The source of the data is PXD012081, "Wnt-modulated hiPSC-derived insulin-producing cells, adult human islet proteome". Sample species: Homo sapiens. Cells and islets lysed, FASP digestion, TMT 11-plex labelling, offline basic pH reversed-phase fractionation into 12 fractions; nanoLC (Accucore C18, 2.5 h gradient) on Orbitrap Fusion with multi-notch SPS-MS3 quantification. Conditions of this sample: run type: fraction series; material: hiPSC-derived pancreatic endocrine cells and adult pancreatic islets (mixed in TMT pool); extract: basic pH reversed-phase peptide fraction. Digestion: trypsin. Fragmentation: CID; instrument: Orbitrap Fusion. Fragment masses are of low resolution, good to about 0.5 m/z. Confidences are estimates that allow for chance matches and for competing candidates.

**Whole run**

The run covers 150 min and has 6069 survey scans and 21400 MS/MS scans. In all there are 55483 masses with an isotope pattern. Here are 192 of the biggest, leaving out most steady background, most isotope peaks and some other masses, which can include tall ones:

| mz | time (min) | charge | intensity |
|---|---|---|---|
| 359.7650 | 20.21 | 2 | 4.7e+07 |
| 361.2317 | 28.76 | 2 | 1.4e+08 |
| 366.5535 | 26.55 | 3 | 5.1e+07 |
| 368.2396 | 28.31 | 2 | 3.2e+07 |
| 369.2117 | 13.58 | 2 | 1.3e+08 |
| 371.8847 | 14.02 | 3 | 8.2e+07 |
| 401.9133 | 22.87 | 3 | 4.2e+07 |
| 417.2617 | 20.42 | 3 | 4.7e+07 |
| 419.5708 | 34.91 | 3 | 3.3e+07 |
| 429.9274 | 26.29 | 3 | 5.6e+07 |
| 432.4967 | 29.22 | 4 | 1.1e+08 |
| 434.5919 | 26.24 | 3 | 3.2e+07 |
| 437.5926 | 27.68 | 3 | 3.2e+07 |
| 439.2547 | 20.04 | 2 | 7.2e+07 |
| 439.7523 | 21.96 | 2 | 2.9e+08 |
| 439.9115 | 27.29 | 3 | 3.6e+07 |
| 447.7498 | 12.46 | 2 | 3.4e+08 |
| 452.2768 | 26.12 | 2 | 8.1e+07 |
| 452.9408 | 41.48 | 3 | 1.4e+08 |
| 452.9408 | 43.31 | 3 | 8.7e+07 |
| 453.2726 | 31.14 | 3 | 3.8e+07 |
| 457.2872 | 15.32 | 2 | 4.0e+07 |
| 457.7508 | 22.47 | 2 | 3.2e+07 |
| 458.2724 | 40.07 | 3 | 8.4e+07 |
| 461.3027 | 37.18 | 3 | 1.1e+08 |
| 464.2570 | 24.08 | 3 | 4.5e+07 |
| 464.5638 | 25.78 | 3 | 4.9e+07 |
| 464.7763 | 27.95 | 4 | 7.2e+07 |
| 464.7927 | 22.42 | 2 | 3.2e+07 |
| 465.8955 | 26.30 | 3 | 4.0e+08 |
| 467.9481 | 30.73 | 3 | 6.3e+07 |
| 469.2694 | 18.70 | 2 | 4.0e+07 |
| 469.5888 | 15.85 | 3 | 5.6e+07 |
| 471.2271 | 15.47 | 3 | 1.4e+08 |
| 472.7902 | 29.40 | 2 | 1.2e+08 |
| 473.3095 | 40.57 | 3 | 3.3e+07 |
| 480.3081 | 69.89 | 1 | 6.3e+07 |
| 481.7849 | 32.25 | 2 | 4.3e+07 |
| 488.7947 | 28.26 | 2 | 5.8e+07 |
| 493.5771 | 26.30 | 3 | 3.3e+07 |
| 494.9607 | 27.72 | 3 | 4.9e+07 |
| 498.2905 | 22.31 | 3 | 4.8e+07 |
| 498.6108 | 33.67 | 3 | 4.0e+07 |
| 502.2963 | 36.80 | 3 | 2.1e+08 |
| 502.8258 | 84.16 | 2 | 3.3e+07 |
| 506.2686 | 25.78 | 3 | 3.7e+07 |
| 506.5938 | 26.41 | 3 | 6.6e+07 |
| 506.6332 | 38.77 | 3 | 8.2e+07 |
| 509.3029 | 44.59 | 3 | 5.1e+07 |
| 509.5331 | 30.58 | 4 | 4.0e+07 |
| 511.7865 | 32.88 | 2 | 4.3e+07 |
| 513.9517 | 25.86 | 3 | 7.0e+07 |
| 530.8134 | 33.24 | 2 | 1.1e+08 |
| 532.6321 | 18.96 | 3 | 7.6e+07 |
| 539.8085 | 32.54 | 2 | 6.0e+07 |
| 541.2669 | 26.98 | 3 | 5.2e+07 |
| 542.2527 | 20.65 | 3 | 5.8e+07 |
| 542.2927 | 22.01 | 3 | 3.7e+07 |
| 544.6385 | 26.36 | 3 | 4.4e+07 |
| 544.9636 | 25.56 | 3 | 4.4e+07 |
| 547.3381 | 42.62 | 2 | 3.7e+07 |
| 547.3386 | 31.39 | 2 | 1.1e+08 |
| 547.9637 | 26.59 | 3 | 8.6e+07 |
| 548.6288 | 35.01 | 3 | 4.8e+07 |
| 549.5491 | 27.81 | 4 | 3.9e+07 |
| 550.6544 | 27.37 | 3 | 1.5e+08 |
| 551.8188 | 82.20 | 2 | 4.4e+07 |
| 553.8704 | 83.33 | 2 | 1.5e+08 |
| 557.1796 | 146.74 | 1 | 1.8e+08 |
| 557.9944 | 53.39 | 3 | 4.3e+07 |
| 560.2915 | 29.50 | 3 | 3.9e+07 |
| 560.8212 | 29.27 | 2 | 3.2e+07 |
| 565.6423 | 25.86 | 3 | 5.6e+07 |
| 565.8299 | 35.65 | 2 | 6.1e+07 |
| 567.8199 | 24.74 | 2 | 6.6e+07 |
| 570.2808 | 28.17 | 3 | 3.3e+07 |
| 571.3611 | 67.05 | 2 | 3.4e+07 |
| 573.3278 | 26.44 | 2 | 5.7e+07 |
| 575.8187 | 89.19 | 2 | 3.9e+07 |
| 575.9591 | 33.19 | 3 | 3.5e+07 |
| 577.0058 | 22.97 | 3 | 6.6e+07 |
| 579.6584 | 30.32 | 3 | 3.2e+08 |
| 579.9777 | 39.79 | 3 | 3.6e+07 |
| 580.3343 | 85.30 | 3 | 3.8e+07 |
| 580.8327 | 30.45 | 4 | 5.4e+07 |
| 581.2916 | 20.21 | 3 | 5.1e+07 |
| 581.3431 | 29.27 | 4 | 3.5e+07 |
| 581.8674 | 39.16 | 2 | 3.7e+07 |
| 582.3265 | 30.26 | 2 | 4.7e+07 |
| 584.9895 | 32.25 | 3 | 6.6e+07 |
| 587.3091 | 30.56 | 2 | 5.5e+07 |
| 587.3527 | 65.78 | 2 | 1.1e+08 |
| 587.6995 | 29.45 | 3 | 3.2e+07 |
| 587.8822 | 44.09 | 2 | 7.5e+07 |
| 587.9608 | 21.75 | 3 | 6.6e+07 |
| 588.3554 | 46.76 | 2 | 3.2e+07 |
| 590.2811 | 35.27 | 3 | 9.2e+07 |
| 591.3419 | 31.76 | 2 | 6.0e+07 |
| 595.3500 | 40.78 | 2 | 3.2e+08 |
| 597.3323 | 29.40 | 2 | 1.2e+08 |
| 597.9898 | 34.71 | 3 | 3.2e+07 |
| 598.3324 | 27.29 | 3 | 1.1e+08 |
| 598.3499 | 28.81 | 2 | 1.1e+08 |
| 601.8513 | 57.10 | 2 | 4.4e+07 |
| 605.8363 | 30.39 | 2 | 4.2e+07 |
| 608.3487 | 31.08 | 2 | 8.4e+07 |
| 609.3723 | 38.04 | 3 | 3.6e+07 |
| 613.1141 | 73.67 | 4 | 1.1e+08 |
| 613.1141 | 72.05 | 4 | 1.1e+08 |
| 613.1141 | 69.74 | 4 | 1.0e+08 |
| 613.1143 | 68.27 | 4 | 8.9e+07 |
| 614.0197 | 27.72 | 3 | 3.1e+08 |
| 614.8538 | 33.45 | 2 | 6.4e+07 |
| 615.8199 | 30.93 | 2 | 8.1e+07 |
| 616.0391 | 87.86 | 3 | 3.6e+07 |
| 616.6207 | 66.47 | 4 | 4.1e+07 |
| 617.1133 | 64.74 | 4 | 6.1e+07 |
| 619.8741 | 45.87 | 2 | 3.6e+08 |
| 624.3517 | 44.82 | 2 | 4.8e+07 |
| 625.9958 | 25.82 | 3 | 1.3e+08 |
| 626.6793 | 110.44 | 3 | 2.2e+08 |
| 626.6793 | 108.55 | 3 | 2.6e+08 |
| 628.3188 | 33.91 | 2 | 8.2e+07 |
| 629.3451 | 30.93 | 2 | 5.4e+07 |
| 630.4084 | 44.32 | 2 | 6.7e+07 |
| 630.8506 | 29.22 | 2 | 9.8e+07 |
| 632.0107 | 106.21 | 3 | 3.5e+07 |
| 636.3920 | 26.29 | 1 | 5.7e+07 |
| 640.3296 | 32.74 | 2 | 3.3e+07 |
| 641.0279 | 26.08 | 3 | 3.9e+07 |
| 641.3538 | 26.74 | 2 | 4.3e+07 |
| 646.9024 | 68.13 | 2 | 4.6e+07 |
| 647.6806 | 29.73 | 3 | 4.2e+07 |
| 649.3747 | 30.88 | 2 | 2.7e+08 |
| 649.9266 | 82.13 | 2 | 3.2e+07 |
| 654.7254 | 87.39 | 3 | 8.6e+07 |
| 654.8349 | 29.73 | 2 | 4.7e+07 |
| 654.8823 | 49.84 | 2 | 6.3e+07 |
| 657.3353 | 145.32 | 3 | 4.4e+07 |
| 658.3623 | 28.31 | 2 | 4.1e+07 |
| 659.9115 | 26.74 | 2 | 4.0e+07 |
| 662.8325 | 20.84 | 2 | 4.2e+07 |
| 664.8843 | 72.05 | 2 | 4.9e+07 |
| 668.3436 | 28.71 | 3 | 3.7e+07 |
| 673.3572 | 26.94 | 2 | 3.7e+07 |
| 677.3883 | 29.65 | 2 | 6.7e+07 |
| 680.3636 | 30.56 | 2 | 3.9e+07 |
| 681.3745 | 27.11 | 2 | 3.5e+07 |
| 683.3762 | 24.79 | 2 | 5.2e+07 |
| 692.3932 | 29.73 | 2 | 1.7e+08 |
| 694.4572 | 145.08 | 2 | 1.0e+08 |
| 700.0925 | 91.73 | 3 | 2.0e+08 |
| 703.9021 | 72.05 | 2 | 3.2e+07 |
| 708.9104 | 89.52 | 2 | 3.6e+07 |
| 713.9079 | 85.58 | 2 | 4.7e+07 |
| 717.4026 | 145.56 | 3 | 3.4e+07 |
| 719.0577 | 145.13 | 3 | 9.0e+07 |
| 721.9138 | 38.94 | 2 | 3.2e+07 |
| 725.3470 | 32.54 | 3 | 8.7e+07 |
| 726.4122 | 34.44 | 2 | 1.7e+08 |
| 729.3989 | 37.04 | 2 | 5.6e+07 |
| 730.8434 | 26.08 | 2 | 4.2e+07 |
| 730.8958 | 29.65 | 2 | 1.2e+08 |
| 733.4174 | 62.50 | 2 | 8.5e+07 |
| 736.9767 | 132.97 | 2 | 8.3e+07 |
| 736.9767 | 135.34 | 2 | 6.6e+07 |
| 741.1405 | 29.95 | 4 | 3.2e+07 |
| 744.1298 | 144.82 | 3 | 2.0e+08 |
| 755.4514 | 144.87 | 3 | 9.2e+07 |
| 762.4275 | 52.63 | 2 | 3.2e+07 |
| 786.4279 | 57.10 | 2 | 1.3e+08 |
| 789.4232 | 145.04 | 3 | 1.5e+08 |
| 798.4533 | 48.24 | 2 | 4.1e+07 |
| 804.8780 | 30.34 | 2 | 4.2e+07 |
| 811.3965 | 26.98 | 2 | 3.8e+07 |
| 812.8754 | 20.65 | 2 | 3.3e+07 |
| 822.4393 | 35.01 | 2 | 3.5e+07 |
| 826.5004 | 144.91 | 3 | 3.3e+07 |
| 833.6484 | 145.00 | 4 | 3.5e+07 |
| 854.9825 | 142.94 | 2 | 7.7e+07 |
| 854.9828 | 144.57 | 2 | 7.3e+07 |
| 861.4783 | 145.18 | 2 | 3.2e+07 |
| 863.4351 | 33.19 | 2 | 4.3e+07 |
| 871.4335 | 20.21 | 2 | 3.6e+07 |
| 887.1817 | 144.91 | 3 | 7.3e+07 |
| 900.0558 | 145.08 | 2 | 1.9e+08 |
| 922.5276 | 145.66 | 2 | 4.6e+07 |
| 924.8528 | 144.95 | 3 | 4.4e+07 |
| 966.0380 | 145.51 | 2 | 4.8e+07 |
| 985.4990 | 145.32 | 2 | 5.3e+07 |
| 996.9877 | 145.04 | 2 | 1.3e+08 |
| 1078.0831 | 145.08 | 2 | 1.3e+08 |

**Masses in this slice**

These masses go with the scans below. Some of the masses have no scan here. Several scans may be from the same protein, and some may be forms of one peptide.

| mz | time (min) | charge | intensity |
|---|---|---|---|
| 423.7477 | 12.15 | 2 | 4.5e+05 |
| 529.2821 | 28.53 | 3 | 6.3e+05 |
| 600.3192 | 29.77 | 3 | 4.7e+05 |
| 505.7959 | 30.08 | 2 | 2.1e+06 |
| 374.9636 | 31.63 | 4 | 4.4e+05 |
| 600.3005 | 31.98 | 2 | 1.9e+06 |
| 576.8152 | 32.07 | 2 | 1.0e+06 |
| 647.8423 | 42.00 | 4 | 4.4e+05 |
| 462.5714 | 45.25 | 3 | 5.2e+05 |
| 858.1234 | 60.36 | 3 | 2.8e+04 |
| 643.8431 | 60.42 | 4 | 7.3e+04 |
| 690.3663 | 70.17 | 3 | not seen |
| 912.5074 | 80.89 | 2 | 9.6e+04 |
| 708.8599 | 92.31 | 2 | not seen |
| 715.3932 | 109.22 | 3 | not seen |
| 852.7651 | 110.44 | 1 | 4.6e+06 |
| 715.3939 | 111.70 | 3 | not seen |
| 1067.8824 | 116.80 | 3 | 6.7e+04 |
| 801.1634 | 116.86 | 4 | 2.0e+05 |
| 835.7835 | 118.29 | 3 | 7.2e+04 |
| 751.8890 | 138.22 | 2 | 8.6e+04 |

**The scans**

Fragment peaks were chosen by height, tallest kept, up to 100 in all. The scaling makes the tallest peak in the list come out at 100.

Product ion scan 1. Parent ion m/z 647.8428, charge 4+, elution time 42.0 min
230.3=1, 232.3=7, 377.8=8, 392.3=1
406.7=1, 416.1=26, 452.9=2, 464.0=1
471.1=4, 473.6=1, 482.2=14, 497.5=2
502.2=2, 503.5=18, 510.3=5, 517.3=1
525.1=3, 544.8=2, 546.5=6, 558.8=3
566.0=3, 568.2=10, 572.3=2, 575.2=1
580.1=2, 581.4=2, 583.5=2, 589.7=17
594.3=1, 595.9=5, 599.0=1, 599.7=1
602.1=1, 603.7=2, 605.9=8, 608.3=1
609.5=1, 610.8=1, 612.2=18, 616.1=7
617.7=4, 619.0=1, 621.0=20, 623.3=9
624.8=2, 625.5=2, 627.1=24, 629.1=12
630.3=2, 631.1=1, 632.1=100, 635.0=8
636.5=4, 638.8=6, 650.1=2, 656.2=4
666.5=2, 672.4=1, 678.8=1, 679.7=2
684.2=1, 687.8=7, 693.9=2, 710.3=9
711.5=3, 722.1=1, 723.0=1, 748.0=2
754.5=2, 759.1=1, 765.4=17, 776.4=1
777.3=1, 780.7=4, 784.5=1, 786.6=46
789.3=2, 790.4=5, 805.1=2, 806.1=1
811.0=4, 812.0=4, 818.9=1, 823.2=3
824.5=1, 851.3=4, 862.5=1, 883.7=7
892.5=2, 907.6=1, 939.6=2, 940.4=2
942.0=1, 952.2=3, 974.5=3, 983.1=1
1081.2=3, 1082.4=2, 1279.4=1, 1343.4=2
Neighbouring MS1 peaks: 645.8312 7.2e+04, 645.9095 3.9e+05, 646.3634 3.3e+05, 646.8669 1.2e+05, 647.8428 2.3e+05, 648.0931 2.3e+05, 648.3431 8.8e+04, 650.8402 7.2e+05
What each peak is: 232.3 (y2) | 510.3 (y4) | 623.3 (y5) | 710.3 (y6) | 566.0 (b4++) | 883.7 (b9++) | 627.1 (b10+++) | 786.6 (b14+++) | 589.7 (b9+++ or y10-H2O++)
Interpretation: (tmt)-AK(tmt)K(tmt)DDM(ox)DEEISIYDGR
Certainty: very high, 99%

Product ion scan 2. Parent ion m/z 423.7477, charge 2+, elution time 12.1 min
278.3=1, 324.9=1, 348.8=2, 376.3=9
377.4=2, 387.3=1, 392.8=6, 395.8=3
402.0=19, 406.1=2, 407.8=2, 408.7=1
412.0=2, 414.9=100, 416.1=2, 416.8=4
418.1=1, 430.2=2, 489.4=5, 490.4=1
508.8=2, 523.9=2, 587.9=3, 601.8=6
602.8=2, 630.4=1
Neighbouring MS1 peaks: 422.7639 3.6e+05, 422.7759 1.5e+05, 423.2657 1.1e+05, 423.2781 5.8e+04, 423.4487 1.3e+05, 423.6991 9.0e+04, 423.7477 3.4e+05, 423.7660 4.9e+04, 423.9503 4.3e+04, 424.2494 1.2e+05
What each peak is: nothing assigned
Interpretation: no peptide assigned

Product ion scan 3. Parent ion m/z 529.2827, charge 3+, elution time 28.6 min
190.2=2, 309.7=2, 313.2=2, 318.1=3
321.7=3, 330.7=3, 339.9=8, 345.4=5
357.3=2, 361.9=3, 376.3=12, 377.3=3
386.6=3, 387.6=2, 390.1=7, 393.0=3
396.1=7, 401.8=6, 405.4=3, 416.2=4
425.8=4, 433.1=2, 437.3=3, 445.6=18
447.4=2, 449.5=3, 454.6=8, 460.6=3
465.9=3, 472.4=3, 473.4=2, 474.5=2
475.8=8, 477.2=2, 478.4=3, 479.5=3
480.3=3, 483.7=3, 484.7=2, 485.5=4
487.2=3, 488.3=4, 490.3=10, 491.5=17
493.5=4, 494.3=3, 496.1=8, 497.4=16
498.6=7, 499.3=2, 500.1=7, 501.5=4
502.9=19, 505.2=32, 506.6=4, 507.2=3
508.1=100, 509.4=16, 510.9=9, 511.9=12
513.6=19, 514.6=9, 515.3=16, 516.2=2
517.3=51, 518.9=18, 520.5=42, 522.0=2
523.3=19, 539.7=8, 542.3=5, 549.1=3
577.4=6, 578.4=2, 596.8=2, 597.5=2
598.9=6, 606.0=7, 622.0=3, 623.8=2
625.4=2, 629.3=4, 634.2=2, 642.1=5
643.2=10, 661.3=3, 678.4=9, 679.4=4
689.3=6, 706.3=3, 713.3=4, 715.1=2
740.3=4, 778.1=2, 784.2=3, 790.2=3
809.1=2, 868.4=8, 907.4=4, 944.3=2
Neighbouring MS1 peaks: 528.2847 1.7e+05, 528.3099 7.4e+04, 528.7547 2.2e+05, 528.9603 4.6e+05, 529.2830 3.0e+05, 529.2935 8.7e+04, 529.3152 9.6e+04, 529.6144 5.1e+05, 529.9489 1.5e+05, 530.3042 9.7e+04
What each peak is: 390.1 (y4) | 505.2 (y5) | 713.3 (y7) | 490.3 (b2) | 689.3 (b4) | 523.3 (precursor-H2O+++)
Interpretation: (tmt)-M(ox)LQALAAHDAGSR
Certainty: very high, 99%

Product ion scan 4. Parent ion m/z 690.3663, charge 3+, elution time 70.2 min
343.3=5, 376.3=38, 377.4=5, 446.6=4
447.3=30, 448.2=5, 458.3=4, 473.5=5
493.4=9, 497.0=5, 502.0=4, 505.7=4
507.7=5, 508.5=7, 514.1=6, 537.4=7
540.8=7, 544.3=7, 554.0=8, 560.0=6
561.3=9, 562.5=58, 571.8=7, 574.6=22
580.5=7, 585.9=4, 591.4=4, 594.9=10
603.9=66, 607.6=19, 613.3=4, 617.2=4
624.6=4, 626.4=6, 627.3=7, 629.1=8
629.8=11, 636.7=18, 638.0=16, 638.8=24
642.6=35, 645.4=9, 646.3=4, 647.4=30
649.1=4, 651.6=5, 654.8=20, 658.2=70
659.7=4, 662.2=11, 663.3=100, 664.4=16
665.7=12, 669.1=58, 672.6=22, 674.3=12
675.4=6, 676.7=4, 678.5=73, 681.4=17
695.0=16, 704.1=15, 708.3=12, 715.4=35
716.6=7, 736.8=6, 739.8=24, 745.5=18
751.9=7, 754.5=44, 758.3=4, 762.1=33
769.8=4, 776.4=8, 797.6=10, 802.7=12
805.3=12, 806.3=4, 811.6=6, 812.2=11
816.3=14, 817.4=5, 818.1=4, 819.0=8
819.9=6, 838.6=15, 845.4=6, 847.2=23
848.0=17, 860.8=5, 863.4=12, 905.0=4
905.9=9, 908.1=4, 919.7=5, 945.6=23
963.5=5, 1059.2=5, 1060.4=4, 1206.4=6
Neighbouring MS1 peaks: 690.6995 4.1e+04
What each peak is: 376.3 (y1) | 447.3 (y2) | 562.5 (y3) | 663.3 (y4) | 776.4 (y5) | 863.4 (y6) | 343.3 (b1) | 458.3 (b2) | 715.4 (b5) | 816.3 (b6) | 945.6 (b7) | 603.9 (b9++) | 647.4 (b10++) | 704.1 (b11++) | 754.5 (b12++) | 812.2 (b13++) | 645.4 (y4-H2O) | 797.6 (y13-H2O++) | 594.9 (b9-H2O++) | 695.0 (b11-H2O++) | 745.5 (b12-H2O++) | 838.6 (b14-H2O++) | 377.4 (y1 M+1) | 448.2 (y2 M+1) | 646.3 (y4-H2O M+1) | 664.4 (y4 M+1) | 716.6 (b5 M+1) | 817.4 (b6 M+1)
Interpretation: (tmt)-IN(deam)GTVTENM(ox)SLTDAK(tmt)
Certainty: high, 95%

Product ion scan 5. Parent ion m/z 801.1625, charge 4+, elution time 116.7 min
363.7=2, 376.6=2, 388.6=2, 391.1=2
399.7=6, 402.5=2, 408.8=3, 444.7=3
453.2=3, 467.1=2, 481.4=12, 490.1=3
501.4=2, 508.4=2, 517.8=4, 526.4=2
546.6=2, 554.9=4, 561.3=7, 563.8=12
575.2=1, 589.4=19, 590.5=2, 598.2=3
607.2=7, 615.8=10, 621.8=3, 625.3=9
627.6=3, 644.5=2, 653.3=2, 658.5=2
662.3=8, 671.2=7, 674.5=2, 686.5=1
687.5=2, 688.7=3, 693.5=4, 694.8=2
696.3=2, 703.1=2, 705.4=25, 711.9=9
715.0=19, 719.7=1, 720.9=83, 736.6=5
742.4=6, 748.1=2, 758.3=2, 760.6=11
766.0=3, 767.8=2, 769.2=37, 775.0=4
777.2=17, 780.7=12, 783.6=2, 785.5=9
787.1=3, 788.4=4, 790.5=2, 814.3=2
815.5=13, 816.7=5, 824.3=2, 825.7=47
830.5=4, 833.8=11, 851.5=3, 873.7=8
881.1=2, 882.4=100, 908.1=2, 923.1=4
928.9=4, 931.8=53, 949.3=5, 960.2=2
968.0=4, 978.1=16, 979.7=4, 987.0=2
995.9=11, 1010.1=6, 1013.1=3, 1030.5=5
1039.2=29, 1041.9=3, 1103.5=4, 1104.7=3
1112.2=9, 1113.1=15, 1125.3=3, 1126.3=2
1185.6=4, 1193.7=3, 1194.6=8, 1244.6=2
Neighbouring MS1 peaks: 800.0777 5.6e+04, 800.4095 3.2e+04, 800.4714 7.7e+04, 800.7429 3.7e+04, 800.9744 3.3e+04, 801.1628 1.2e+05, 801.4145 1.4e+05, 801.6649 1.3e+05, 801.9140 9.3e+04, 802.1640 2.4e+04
What each peak is: 589.4 (y8++) | 769.2 (y11++) | 825.7 (y12++) | 882.4 (y13++) | 931.8 (y14++) | 995.9 (y15++) | 1039.2 (y16++) | 815.5 (b6) | 777.2 (b12++) | 833.8 (b13++) | 816.7 (b6 M+1)
Interpretation: (tmt)-TLGNVTYM(ox)SQVLIQC(cam)AGSEEK(tmt)NER
Certainty: very high, 99%

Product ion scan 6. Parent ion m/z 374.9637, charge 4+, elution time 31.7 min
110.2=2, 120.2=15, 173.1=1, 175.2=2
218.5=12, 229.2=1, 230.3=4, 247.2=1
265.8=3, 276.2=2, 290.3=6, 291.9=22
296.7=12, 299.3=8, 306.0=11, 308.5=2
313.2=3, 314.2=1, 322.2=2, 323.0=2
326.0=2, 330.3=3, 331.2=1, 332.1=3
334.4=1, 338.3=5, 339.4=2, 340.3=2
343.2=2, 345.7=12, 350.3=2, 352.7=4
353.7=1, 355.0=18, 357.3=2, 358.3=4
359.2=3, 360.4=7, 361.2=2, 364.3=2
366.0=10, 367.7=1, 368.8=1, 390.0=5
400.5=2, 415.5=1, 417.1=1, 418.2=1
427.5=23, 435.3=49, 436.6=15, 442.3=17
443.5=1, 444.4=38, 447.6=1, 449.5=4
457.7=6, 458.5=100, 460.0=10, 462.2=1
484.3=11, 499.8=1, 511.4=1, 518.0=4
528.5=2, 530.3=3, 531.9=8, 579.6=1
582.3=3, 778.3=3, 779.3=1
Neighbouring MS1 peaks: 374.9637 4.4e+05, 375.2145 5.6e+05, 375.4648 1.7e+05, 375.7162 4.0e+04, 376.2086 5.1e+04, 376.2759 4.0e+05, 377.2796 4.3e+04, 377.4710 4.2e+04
What each peak is: 175.2 (y1) | 338.3 (y2) | 435.3 (y3) | 218.5 (y3++) | 582.3 (y4) | 291.9 (y4++) | 360.4 (y5++) | 460.0 (y7++) | 442.3 (b2) | 290.3 (b3++) | 390.0 (b5++) | 458.5 (b6++) | 306.0 (b6+++) | 531.9 (b7++) | 355.0 (b7+++) | 120.2 (imm F)
Interpretation: (tmt)-LVHAQHFPYR
Certainty: very high, 99%

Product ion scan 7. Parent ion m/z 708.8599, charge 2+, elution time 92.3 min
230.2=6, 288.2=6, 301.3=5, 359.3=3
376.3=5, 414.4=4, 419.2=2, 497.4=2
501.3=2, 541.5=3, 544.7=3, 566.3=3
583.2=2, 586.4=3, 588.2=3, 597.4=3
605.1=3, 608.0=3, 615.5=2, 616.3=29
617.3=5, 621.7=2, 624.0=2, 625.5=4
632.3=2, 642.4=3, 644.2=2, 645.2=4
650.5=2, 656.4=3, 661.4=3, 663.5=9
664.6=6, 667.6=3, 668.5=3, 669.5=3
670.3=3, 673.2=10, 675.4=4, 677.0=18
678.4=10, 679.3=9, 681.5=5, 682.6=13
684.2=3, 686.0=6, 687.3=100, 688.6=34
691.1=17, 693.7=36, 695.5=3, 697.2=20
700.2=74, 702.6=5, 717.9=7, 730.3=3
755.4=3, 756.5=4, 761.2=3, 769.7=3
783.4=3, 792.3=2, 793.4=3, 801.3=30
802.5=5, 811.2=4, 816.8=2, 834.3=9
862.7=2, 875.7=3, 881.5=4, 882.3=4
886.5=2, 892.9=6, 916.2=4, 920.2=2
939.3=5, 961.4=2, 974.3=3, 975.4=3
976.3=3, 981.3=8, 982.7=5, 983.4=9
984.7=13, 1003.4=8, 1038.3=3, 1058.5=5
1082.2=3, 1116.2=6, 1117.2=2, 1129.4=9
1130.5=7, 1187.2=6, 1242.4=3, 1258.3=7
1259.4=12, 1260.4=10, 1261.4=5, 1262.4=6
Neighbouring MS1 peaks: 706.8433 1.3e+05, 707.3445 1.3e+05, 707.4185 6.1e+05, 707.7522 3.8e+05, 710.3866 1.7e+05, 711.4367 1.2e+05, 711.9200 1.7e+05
What each peak is: 583.2 (y4) | 730.3 (y5) | 801.3 (y6) | 1003.4 (y8) | 501.3 (b3) | 616.3 (b4) | 687.3 (b5) | 834.3 (b6) | 588.2 (a4) | 700.2 (precursor-H2O++) | 617.3 (b4 M+1) | 802.5 (y6 M+1)
Interpretation: (tmt)-ALSDAFFTC(cam)R
Certainty: very high, 99%

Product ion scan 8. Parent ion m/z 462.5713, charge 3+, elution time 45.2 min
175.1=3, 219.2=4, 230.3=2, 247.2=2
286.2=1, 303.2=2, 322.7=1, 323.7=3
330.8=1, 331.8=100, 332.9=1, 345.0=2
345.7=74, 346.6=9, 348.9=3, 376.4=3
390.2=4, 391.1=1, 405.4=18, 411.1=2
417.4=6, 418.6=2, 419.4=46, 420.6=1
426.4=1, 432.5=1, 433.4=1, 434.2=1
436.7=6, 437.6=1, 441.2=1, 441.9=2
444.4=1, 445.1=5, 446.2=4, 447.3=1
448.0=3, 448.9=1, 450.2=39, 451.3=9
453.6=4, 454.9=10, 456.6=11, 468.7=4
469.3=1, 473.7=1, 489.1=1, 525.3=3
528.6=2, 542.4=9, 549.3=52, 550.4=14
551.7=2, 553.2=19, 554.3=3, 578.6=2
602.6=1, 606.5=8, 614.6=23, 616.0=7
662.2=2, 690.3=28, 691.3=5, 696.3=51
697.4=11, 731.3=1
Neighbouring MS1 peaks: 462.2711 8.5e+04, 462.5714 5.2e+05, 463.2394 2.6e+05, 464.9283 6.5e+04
What each peak is: 175.1 (y1) | 303.2 (y2) | 450.2 (y3) | 549.3 (y4) | 696.3 (y5) | 348.9 (y5++) | 417.4 (y6++) | 390.2 (b1) | 553.2 (b2) | 690.3 (b3) | 345.7 (b3++) | 419.4 (b4++) | 468.7 (b5++) | 542.4 (b6++) | 606.5 (b7++) | 525.3 (a2) | 456.6 (precursor-H2O+++) | 391.1 (b1 M+1) | 451.3 (y3 M+1) | 550.4 (y4 M+1) | 554.3 (b2 M+1) | 691.3 (b3 M+1) | 697.4 (y5 M+1)
Interpretation: (tmt)-C(cam)YHFVFQR
Certainty: very high, 99%

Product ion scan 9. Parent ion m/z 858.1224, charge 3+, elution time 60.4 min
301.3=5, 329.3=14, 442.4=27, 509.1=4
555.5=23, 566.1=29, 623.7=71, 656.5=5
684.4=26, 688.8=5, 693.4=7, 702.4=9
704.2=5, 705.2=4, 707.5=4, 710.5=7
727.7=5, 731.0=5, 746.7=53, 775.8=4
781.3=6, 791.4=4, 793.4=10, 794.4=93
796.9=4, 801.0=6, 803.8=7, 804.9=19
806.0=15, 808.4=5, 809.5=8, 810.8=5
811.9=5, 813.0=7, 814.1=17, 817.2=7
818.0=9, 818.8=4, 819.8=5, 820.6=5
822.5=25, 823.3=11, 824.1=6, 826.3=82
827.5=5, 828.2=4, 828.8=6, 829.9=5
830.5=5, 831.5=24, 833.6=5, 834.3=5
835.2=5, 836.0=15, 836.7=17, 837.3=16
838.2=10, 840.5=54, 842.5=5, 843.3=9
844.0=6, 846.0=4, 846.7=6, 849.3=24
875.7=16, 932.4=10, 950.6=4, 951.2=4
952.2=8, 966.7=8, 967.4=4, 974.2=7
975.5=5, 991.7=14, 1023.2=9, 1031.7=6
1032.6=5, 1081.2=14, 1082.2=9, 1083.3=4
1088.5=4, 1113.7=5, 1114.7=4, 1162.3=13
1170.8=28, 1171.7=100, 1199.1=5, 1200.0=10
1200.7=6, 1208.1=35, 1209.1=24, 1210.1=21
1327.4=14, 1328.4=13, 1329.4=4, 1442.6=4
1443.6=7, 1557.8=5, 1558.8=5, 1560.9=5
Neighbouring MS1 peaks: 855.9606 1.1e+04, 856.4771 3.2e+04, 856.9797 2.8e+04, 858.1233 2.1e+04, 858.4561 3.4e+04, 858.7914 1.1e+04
Relative to scan 1, the neutral mass is about 16.00 Da lighter. The peaks in common include that scan's b4++ and y6. Shifted by that mass, divided by the ion's charge: that scan's b9++ to 875.7.
What each peak is: 710.5 (y6) | 1327.4 (y11) | 1442.6 (y12) | 1557.8 (y13) | 301.3 (b1) | 566.1 (b4++) | 623.7 (b5++) | 746.7 (b7++) | 875.7 (b9++) | 932.4 (b10++) | 975.5 (b11++) | 1200.0 (b15++) | 329.3 (y3-H2O) | 966.7 (b11-H2O++) | 1023.2 (b12-H2O++) | 1162.3 (b14-H2O++) | 1328.4 (y11 M+1) | 1558.8 (y13 M+1)
Interpretation: (tmt)-AK(tmt)K(tmt)DDMDEEISIYDGR
Certainty: very high, 99%

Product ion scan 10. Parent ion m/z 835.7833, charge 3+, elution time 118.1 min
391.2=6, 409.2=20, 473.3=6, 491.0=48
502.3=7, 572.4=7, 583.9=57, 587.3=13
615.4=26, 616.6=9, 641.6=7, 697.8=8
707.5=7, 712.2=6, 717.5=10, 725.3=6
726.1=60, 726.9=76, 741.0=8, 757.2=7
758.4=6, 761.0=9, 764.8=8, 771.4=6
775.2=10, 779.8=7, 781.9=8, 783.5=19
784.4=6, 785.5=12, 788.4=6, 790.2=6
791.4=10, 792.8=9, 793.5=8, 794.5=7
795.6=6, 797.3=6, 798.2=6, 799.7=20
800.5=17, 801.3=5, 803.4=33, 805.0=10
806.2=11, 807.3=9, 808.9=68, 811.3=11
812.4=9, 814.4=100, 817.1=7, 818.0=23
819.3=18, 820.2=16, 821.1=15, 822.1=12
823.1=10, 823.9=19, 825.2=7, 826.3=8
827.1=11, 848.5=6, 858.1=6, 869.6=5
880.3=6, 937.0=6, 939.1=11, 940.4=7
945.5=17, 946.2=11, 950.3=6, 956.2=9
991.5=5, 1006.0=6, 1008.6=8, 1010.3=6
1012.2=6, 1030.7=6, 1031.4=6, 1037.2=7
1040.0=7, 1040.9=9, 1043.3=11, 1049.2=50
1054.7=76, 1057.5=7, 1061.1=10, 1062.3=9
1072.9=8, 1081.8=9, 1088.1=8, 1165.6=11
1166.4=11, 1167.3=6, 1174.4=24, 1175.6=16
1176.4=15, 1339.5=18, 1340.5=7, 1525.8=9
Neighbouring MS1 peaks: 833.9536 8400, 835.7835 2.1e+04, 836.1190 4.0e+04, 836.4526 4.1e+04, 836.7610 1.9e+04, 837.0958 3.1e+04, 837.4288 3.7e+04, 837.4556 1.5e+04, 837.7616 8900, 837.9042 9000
What each peak is: 409.2 (y3) | 491.0 (y6++) | 583.9 (y8++) | 697.8 (y10++) | 726.9 (y11++) | 946.2 (y15++) | 1088.1 (y18++) | 502.3 (b3) | 615.4 (b4) | 811.3 (b6) | 1054.7 (b8) | 1339.5 (b11) | 1525.8 (b13) | 991.5 (b15++) | 1049.2 (b16++) | 391.2 (y3-H2O) | 717.5 (y11-H2O++) | 1166.4 (b18++ or y8) | 616.6 (b4 M+1) | 1340.5 (b11 M+1)
Interpretation: (tmt)-TNGLPVQN(deam)GIDADVK(tmt)DFSR
Certainty: moderate, 75%
Other possibilities: (tmt)-TN(deam)GLPVQNGIDADVK(tmt)DFSR [very low, 10%]; (tmt)-TNGLPVQ(deam)NGIDADVK(tmt)DFSR [very low, 10%]
The peaks do not settle the modification site.

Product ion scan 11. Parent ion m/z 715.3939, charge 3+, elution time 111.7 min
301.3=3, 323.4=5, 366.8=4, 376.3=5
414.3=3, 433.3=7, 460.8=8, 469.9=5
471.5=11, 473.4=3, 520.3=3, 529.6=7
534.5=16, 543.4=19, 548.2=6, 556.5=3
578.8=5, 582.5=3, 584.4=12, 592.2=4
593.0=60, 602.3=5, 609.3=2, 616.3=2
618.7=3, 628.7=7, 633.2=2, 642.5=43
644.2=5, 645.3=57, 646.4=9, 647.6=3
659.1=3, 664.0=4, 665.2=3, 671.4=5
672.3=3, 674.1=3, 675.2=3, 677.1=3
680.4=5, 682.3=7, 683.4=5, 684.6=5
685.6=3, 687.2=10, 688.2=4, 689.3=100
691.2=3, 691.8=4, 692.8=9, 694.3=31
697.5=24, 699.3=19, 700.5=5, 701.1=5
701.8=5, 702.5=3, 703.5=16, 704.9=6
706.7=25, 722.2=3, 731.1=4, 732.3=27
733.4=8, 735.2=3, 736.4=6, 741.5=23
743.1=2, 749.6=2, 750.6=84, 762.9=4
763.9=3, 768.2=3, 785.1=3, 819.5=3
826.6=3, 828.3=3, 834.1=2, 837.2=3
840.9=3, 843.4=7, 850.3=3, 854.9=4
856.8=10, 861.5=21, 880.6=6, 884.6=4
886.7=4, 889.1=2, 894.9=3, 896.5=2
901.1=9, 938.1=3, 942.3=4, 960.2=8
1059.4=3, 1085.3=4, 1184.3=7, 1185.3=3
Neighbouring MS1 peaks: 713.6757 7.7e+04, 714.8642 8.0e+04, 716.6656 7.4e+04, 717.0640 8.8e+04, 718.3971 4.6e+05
What each peak is: 376.3 (y1) | 433.3 (y2) | 548.2 (y3) | 645.3 (y4) | 732.3 (y5) | 861.5 (y6) | 960.2 (y7) | 1059.4 (y8) | 609.3 (b3) | 543.4 (b7++) | 593.0 (b8++) | 642.5 (b9++) | 706.7 (b10++) | 750.6 (b11++) | 856.8 (b13++) | 534.5 (b7-H2O++) | 741.5 (b11-H2O++) | 694.3 (a4) | 646.4 (y4 M+1) | 733.4 (y5 M+1)
Interpretation: (tmt)-EHIIDTFVVESPN(deam)GK(tmt)
Certainty: very high, 98%

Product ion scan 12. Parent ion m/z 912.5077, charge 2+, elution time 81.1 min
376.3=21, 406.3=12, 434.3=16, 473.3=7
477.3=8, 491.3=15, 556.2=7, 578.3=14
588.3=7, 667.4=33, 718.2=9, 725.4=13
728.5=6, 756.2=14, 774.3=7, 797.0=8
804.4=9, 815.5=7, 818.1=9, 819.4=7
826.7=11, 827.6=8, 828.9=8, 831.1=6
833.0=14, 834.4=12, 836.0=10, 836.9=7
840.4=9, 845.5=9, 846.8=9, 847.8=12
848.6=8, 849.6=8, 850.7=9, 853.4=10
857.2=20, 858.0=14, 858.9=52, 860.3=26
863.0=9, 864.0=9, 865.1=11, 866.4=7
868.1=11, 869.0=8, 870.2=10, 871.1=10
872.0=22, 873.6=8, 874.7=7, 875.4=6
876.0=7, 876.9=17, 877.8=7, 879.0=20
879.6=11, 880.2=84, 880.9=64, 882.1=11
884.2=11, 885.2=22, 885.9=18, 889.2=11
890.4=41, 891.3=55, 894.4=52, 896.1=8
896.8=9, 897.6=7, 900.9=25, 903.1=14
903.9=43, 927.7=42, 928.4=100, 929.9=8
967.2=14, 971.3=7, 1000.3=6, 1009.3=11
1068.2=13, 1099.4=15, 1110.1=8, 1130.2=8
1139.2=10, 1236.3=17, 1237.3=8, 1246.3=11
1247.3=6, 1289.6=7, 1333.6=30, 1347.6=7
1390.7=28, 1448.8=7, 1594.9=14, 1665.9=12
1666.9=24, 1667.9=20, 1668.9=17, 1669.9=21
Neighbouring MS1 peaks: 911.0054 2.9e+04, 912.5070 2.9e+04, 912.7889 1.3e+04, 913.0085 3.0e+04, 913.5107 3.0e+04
What each peak is: 376.3 (y1) | 477.3 (y2) | 578.3 (y3) | 725.4 (y4) | 853.4 (y5) | 1333.6 (y10) | 1390.7 (y11) | 434.3 (b2) | 491.3 (b3) | 588.3 (b4) | 756.2 (b6) | 857.2 (b7) | 971.3 (b8) | 1099.4 (b9) | 1347.6 (b11) | 1448.8 (b12) | 473.3 (b3-H2O) | 406.3 (a2) | 728.5 (a6) | 667.4 (y10++ or b5-H2O) | 858.0 (b7 M+1)
Interpretation: (tmt)-GFGPPATNQFTTK(tmt)
Certainty: very high, 99%

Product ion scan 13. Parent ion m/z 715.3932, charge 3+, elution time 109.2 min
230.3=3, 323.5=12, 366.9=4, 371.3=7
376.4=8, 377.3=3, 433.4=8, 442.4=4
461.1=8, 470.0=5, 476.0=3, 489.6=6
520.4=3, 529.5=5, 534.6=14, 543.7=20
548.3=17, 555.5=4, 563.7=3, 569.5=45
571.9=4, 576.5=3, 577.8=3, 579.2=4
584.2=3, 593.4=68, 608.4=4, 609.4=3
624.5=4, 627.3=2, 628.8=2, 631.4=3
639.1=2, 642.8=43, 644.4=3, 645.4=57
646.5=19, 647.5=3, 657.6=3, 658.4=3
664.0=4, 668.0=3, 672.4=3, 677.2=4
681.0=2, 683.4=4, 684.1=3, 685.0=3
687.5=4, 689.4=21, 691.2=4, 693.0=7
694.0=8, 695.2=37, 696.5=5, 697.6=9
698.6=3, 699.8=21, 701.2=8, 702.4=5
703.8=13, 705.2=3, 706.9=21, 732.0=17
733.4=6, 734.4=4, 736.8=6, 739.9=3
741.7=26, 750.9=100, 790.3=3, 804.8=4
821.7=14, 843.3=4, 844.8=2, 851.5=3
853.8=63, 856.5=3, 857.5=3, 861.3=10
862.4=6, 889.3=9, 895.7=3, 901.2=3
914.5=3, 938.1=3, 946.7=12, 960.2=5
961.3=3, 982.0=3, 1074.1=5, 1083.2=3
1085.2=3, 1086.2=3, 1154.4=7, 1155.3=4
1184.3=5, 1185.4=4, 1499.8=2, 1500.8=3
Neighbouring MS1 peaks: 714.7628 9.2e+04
Same precursor as scan 11, but 2 min earlier. Recurring here: scan 11's b10++, b11++, b13++, y1, y2, y3, y4 and y6.
What each peak is: 376.4 (y1) | 433.4 (y2) | 548.3 (y3) | 645.4 (y4) | 323.5 (y4++) | 861.3 (y6) | 543.7 (b7++) | 642.8 (b9++) | 706.9 (b10++) | 1499.8 (b11) | 750.9 (b11++) | 856.5 (b13++) | 534.6 (b7-H2O++) | 741.7 (b11-H2O++) | 377.3 (y1 M+1) | 646.5 (y4 M+1) | 862.4 (y6 M+1) | 1500.8 (b11 M+1)
Interpretation: (tmt)-EHIIDTFVVESPN(deam)GK(tmt)
Certainty: very high, 98%

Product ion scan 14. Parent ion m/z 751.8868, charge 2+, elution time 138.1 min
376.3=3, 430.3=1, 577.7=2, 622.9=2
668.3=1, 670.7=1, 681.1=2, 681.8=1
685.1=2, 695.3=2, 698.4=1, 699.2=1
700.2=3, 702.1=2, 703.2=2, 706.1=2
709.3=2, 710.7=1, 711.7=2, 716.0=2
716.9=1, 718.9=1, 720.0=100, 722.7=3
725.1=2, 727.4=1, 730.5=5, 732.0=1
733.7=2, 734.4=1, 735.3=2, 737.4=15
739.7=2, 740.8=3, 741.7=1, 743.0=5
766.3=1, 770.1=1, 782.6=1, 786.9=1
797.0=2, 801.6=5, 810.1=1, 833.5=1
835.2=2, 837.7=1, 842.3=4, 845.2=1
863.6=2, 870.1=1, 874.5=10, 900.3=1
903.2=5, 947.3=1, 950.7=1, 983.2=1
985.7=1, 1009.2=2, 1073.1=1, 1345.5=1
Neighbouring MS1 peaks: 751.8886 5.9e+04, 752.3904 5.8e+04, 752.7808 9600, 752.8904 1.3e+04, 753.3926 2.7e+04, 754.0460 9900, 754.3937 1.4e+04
What each peak is: 737.4 (b4) | 743.0 (precursor-H2O++)
Interpretation: (tmt)-SIFC(cam)PLM(ox)SFR
Certainty: high, 90%

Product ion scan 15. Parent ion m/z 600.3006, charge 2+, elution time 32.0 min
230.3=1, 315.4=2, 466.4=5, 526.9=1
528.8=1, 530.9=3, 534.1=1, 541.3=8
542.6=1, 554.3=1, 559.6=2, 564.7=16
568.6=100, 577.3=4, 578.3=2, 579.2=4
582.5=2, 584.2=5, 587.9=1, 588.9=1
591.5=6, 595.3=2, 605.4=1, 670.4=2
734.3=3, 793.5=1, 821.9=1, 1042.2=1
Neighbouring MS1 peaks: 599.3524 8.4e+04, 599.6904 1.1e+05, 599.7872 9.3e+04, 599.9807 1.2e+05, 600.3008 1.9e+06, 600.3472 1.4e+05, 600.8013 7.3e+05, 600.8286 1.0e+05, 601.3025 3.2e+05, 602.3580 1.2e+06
What each peak is: 466.4 (y3) | 595.3 (y4) | 734.3 (b4) | 591.5 (precursor-H2O++)
Interpretation: (tmt)-M(ox)EVEQYR
Certainty: very low, 30%
Other possibilities: (tmt)-IM(ox)DEFGSR [very low, 20%]
More than one peptide fits the precursor and some of the fragments.

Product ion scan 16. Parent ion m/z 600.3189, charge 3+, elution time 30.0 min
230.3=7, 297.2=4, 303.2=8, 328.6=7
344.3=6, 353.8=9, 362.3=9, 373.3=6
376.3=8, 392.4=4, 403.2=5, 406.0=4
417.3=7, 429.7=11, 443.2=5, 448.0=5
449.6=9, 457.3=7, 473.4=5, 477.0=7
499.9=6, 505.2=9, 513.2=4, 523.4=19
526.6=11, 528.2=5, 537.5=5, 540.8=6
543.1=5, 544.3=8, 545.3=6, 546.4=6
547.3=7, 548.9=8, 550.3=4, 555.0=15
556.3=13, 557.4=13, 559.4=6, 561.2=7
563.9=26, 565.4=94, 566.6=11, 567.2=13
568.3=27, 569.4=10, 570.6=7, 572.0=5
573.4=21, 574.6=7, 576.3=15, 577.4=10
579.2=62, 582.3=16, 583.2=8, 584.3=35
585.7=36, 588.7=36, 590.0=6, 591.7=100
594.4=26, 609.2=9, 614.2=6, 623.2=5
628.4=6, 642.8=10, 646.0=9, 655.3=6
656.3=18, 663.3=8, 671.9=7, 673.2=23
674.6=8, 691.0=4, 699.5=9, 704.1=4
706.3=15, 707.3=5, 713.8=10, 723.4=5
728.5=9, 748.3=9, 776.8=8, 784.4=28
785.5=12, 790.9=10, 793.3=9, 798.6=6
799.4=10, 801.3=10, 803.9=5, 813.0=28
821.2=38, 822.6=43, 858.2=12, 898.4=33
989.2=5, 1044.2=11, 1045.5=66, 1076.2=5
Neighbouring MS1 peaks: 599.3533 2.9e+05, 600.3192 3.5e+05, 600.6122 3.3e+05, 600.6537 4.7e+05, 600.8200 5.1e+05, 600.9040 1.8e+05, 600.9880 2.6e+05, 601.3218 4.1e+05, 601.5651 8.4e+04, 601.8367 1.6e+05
What each peak is: 373.3 (y3) | 723.4 (y6) | 362.3 (y6++) | 406.0 (y7++) | 499.9 (y9++) | 563.9 (y10++) | 628.4 (y11++) | 671.9 (y12++) | 728.5 (y13++) | 344.3 (b1) | 457.3 (b2) | 544.3 (b3) | 673.2 (b4) | 801.3 (b5) | 713.8 (b11++) | 813.0 (b13++) | 655.3 (b4-H2O) | 656.3 (b4-NH3) | 784.4 (b5-NH3) | 594.4 (precursor-H2O+++) | 785.5 (b5-NH3 M+1)
Interpretation: (tmt)-NLSEQGMSPPRPTR
Certainty: very high, 99%

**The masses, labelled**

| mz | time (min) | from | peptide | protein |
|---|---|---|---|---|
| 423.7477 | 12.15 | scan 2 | unassigned | - |
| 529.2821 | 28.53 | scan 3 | (tmt)-M(ox)LQALAAHDAGSR | CUL9 |
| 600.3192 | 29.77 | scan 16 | (tmt)-NLSEQGMSPPRPTR | CUL9 |
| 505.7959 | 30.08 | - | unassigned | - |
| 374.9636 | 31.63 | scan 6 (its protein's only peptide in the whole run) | (tmt)-LVHAQHFPYR | ZNF574 (rests on one peptide) |
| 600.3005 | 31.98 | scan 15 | (tmt)-M(ox)EVEQYR (only a guess) | - |
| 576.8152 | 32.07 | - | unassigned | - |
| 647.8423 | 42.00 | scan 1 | (tmt)-AK(tmt)K(tmt)DDM(ox)DEEISIYDGR | CLGN |
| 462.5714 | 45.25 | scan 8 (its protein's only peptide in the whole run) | (tmt)-C(cam)YHFVFQR | ALG9 (rests on one peptide) |
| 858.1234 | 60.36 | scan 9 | (tmt)-AK(tmt)K(tmt)DDMDEEISIYDGR | CLGN |
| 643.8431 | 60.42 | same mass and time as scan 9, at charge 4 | (tmt)-AK(tmt)K(tmt)DDMDEEISIYDGR | CLGN |
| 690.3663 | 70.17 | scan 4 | (tmt)-IN(deam)GTVTENM(ox)SLTDAK(tmt) | TJP1 |
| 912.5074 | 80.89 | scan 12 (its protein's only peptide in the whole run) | (tmt)-GFGPPATNQFTTK(tmt) | PTPRM (rests on one peptide) |
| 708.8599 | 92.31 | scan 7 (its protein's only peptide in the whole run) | (tmt)-ALSDAFFTC(cam)R | ANGEL1 (rests on one peptide) |
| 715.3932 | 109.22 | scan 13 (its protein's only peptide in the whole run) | (tmt)-EHIIDTFVVESPN(deam)GK(tmt) | NMT2 (rests on one peptide) |
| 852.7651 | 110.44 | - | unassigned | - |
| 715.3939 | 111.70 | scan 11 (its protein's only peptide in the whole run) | (tmt)-EHIIDTFVVESPN(deam)GK(tmt) | NMT2 (rests on one peptide) |
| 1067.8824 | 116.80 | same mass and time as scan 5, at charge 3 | (tmt)-TLGNVTYM(ox)SQVLIQC(cam)AGSEEK(tmt)NER | ARHGEF7 |
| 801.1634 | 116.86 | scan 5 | (tmt)-TLGNVTYM(ox)SQVLIQC(cam)AGSEEK(tmt)NER | ARHGEF7 |
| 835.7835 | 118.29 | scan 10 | (tmt)-TNGLPVQN(deam)GIDADVK(tmt)DFSR (site uncertain) | PUM1 |
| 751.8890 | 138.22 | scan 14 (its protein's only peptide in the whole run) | (tmt)-SIFC(cam)PLM(ox)SFR | WDR13 (rests on one peptide) |

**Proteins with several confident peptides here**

- Scans 3 and 16: 2 peptides of Cullin-9 (CUL9, Q8IWT3). These scans cover residues 189-201 and 322-335 of its 2517 residues.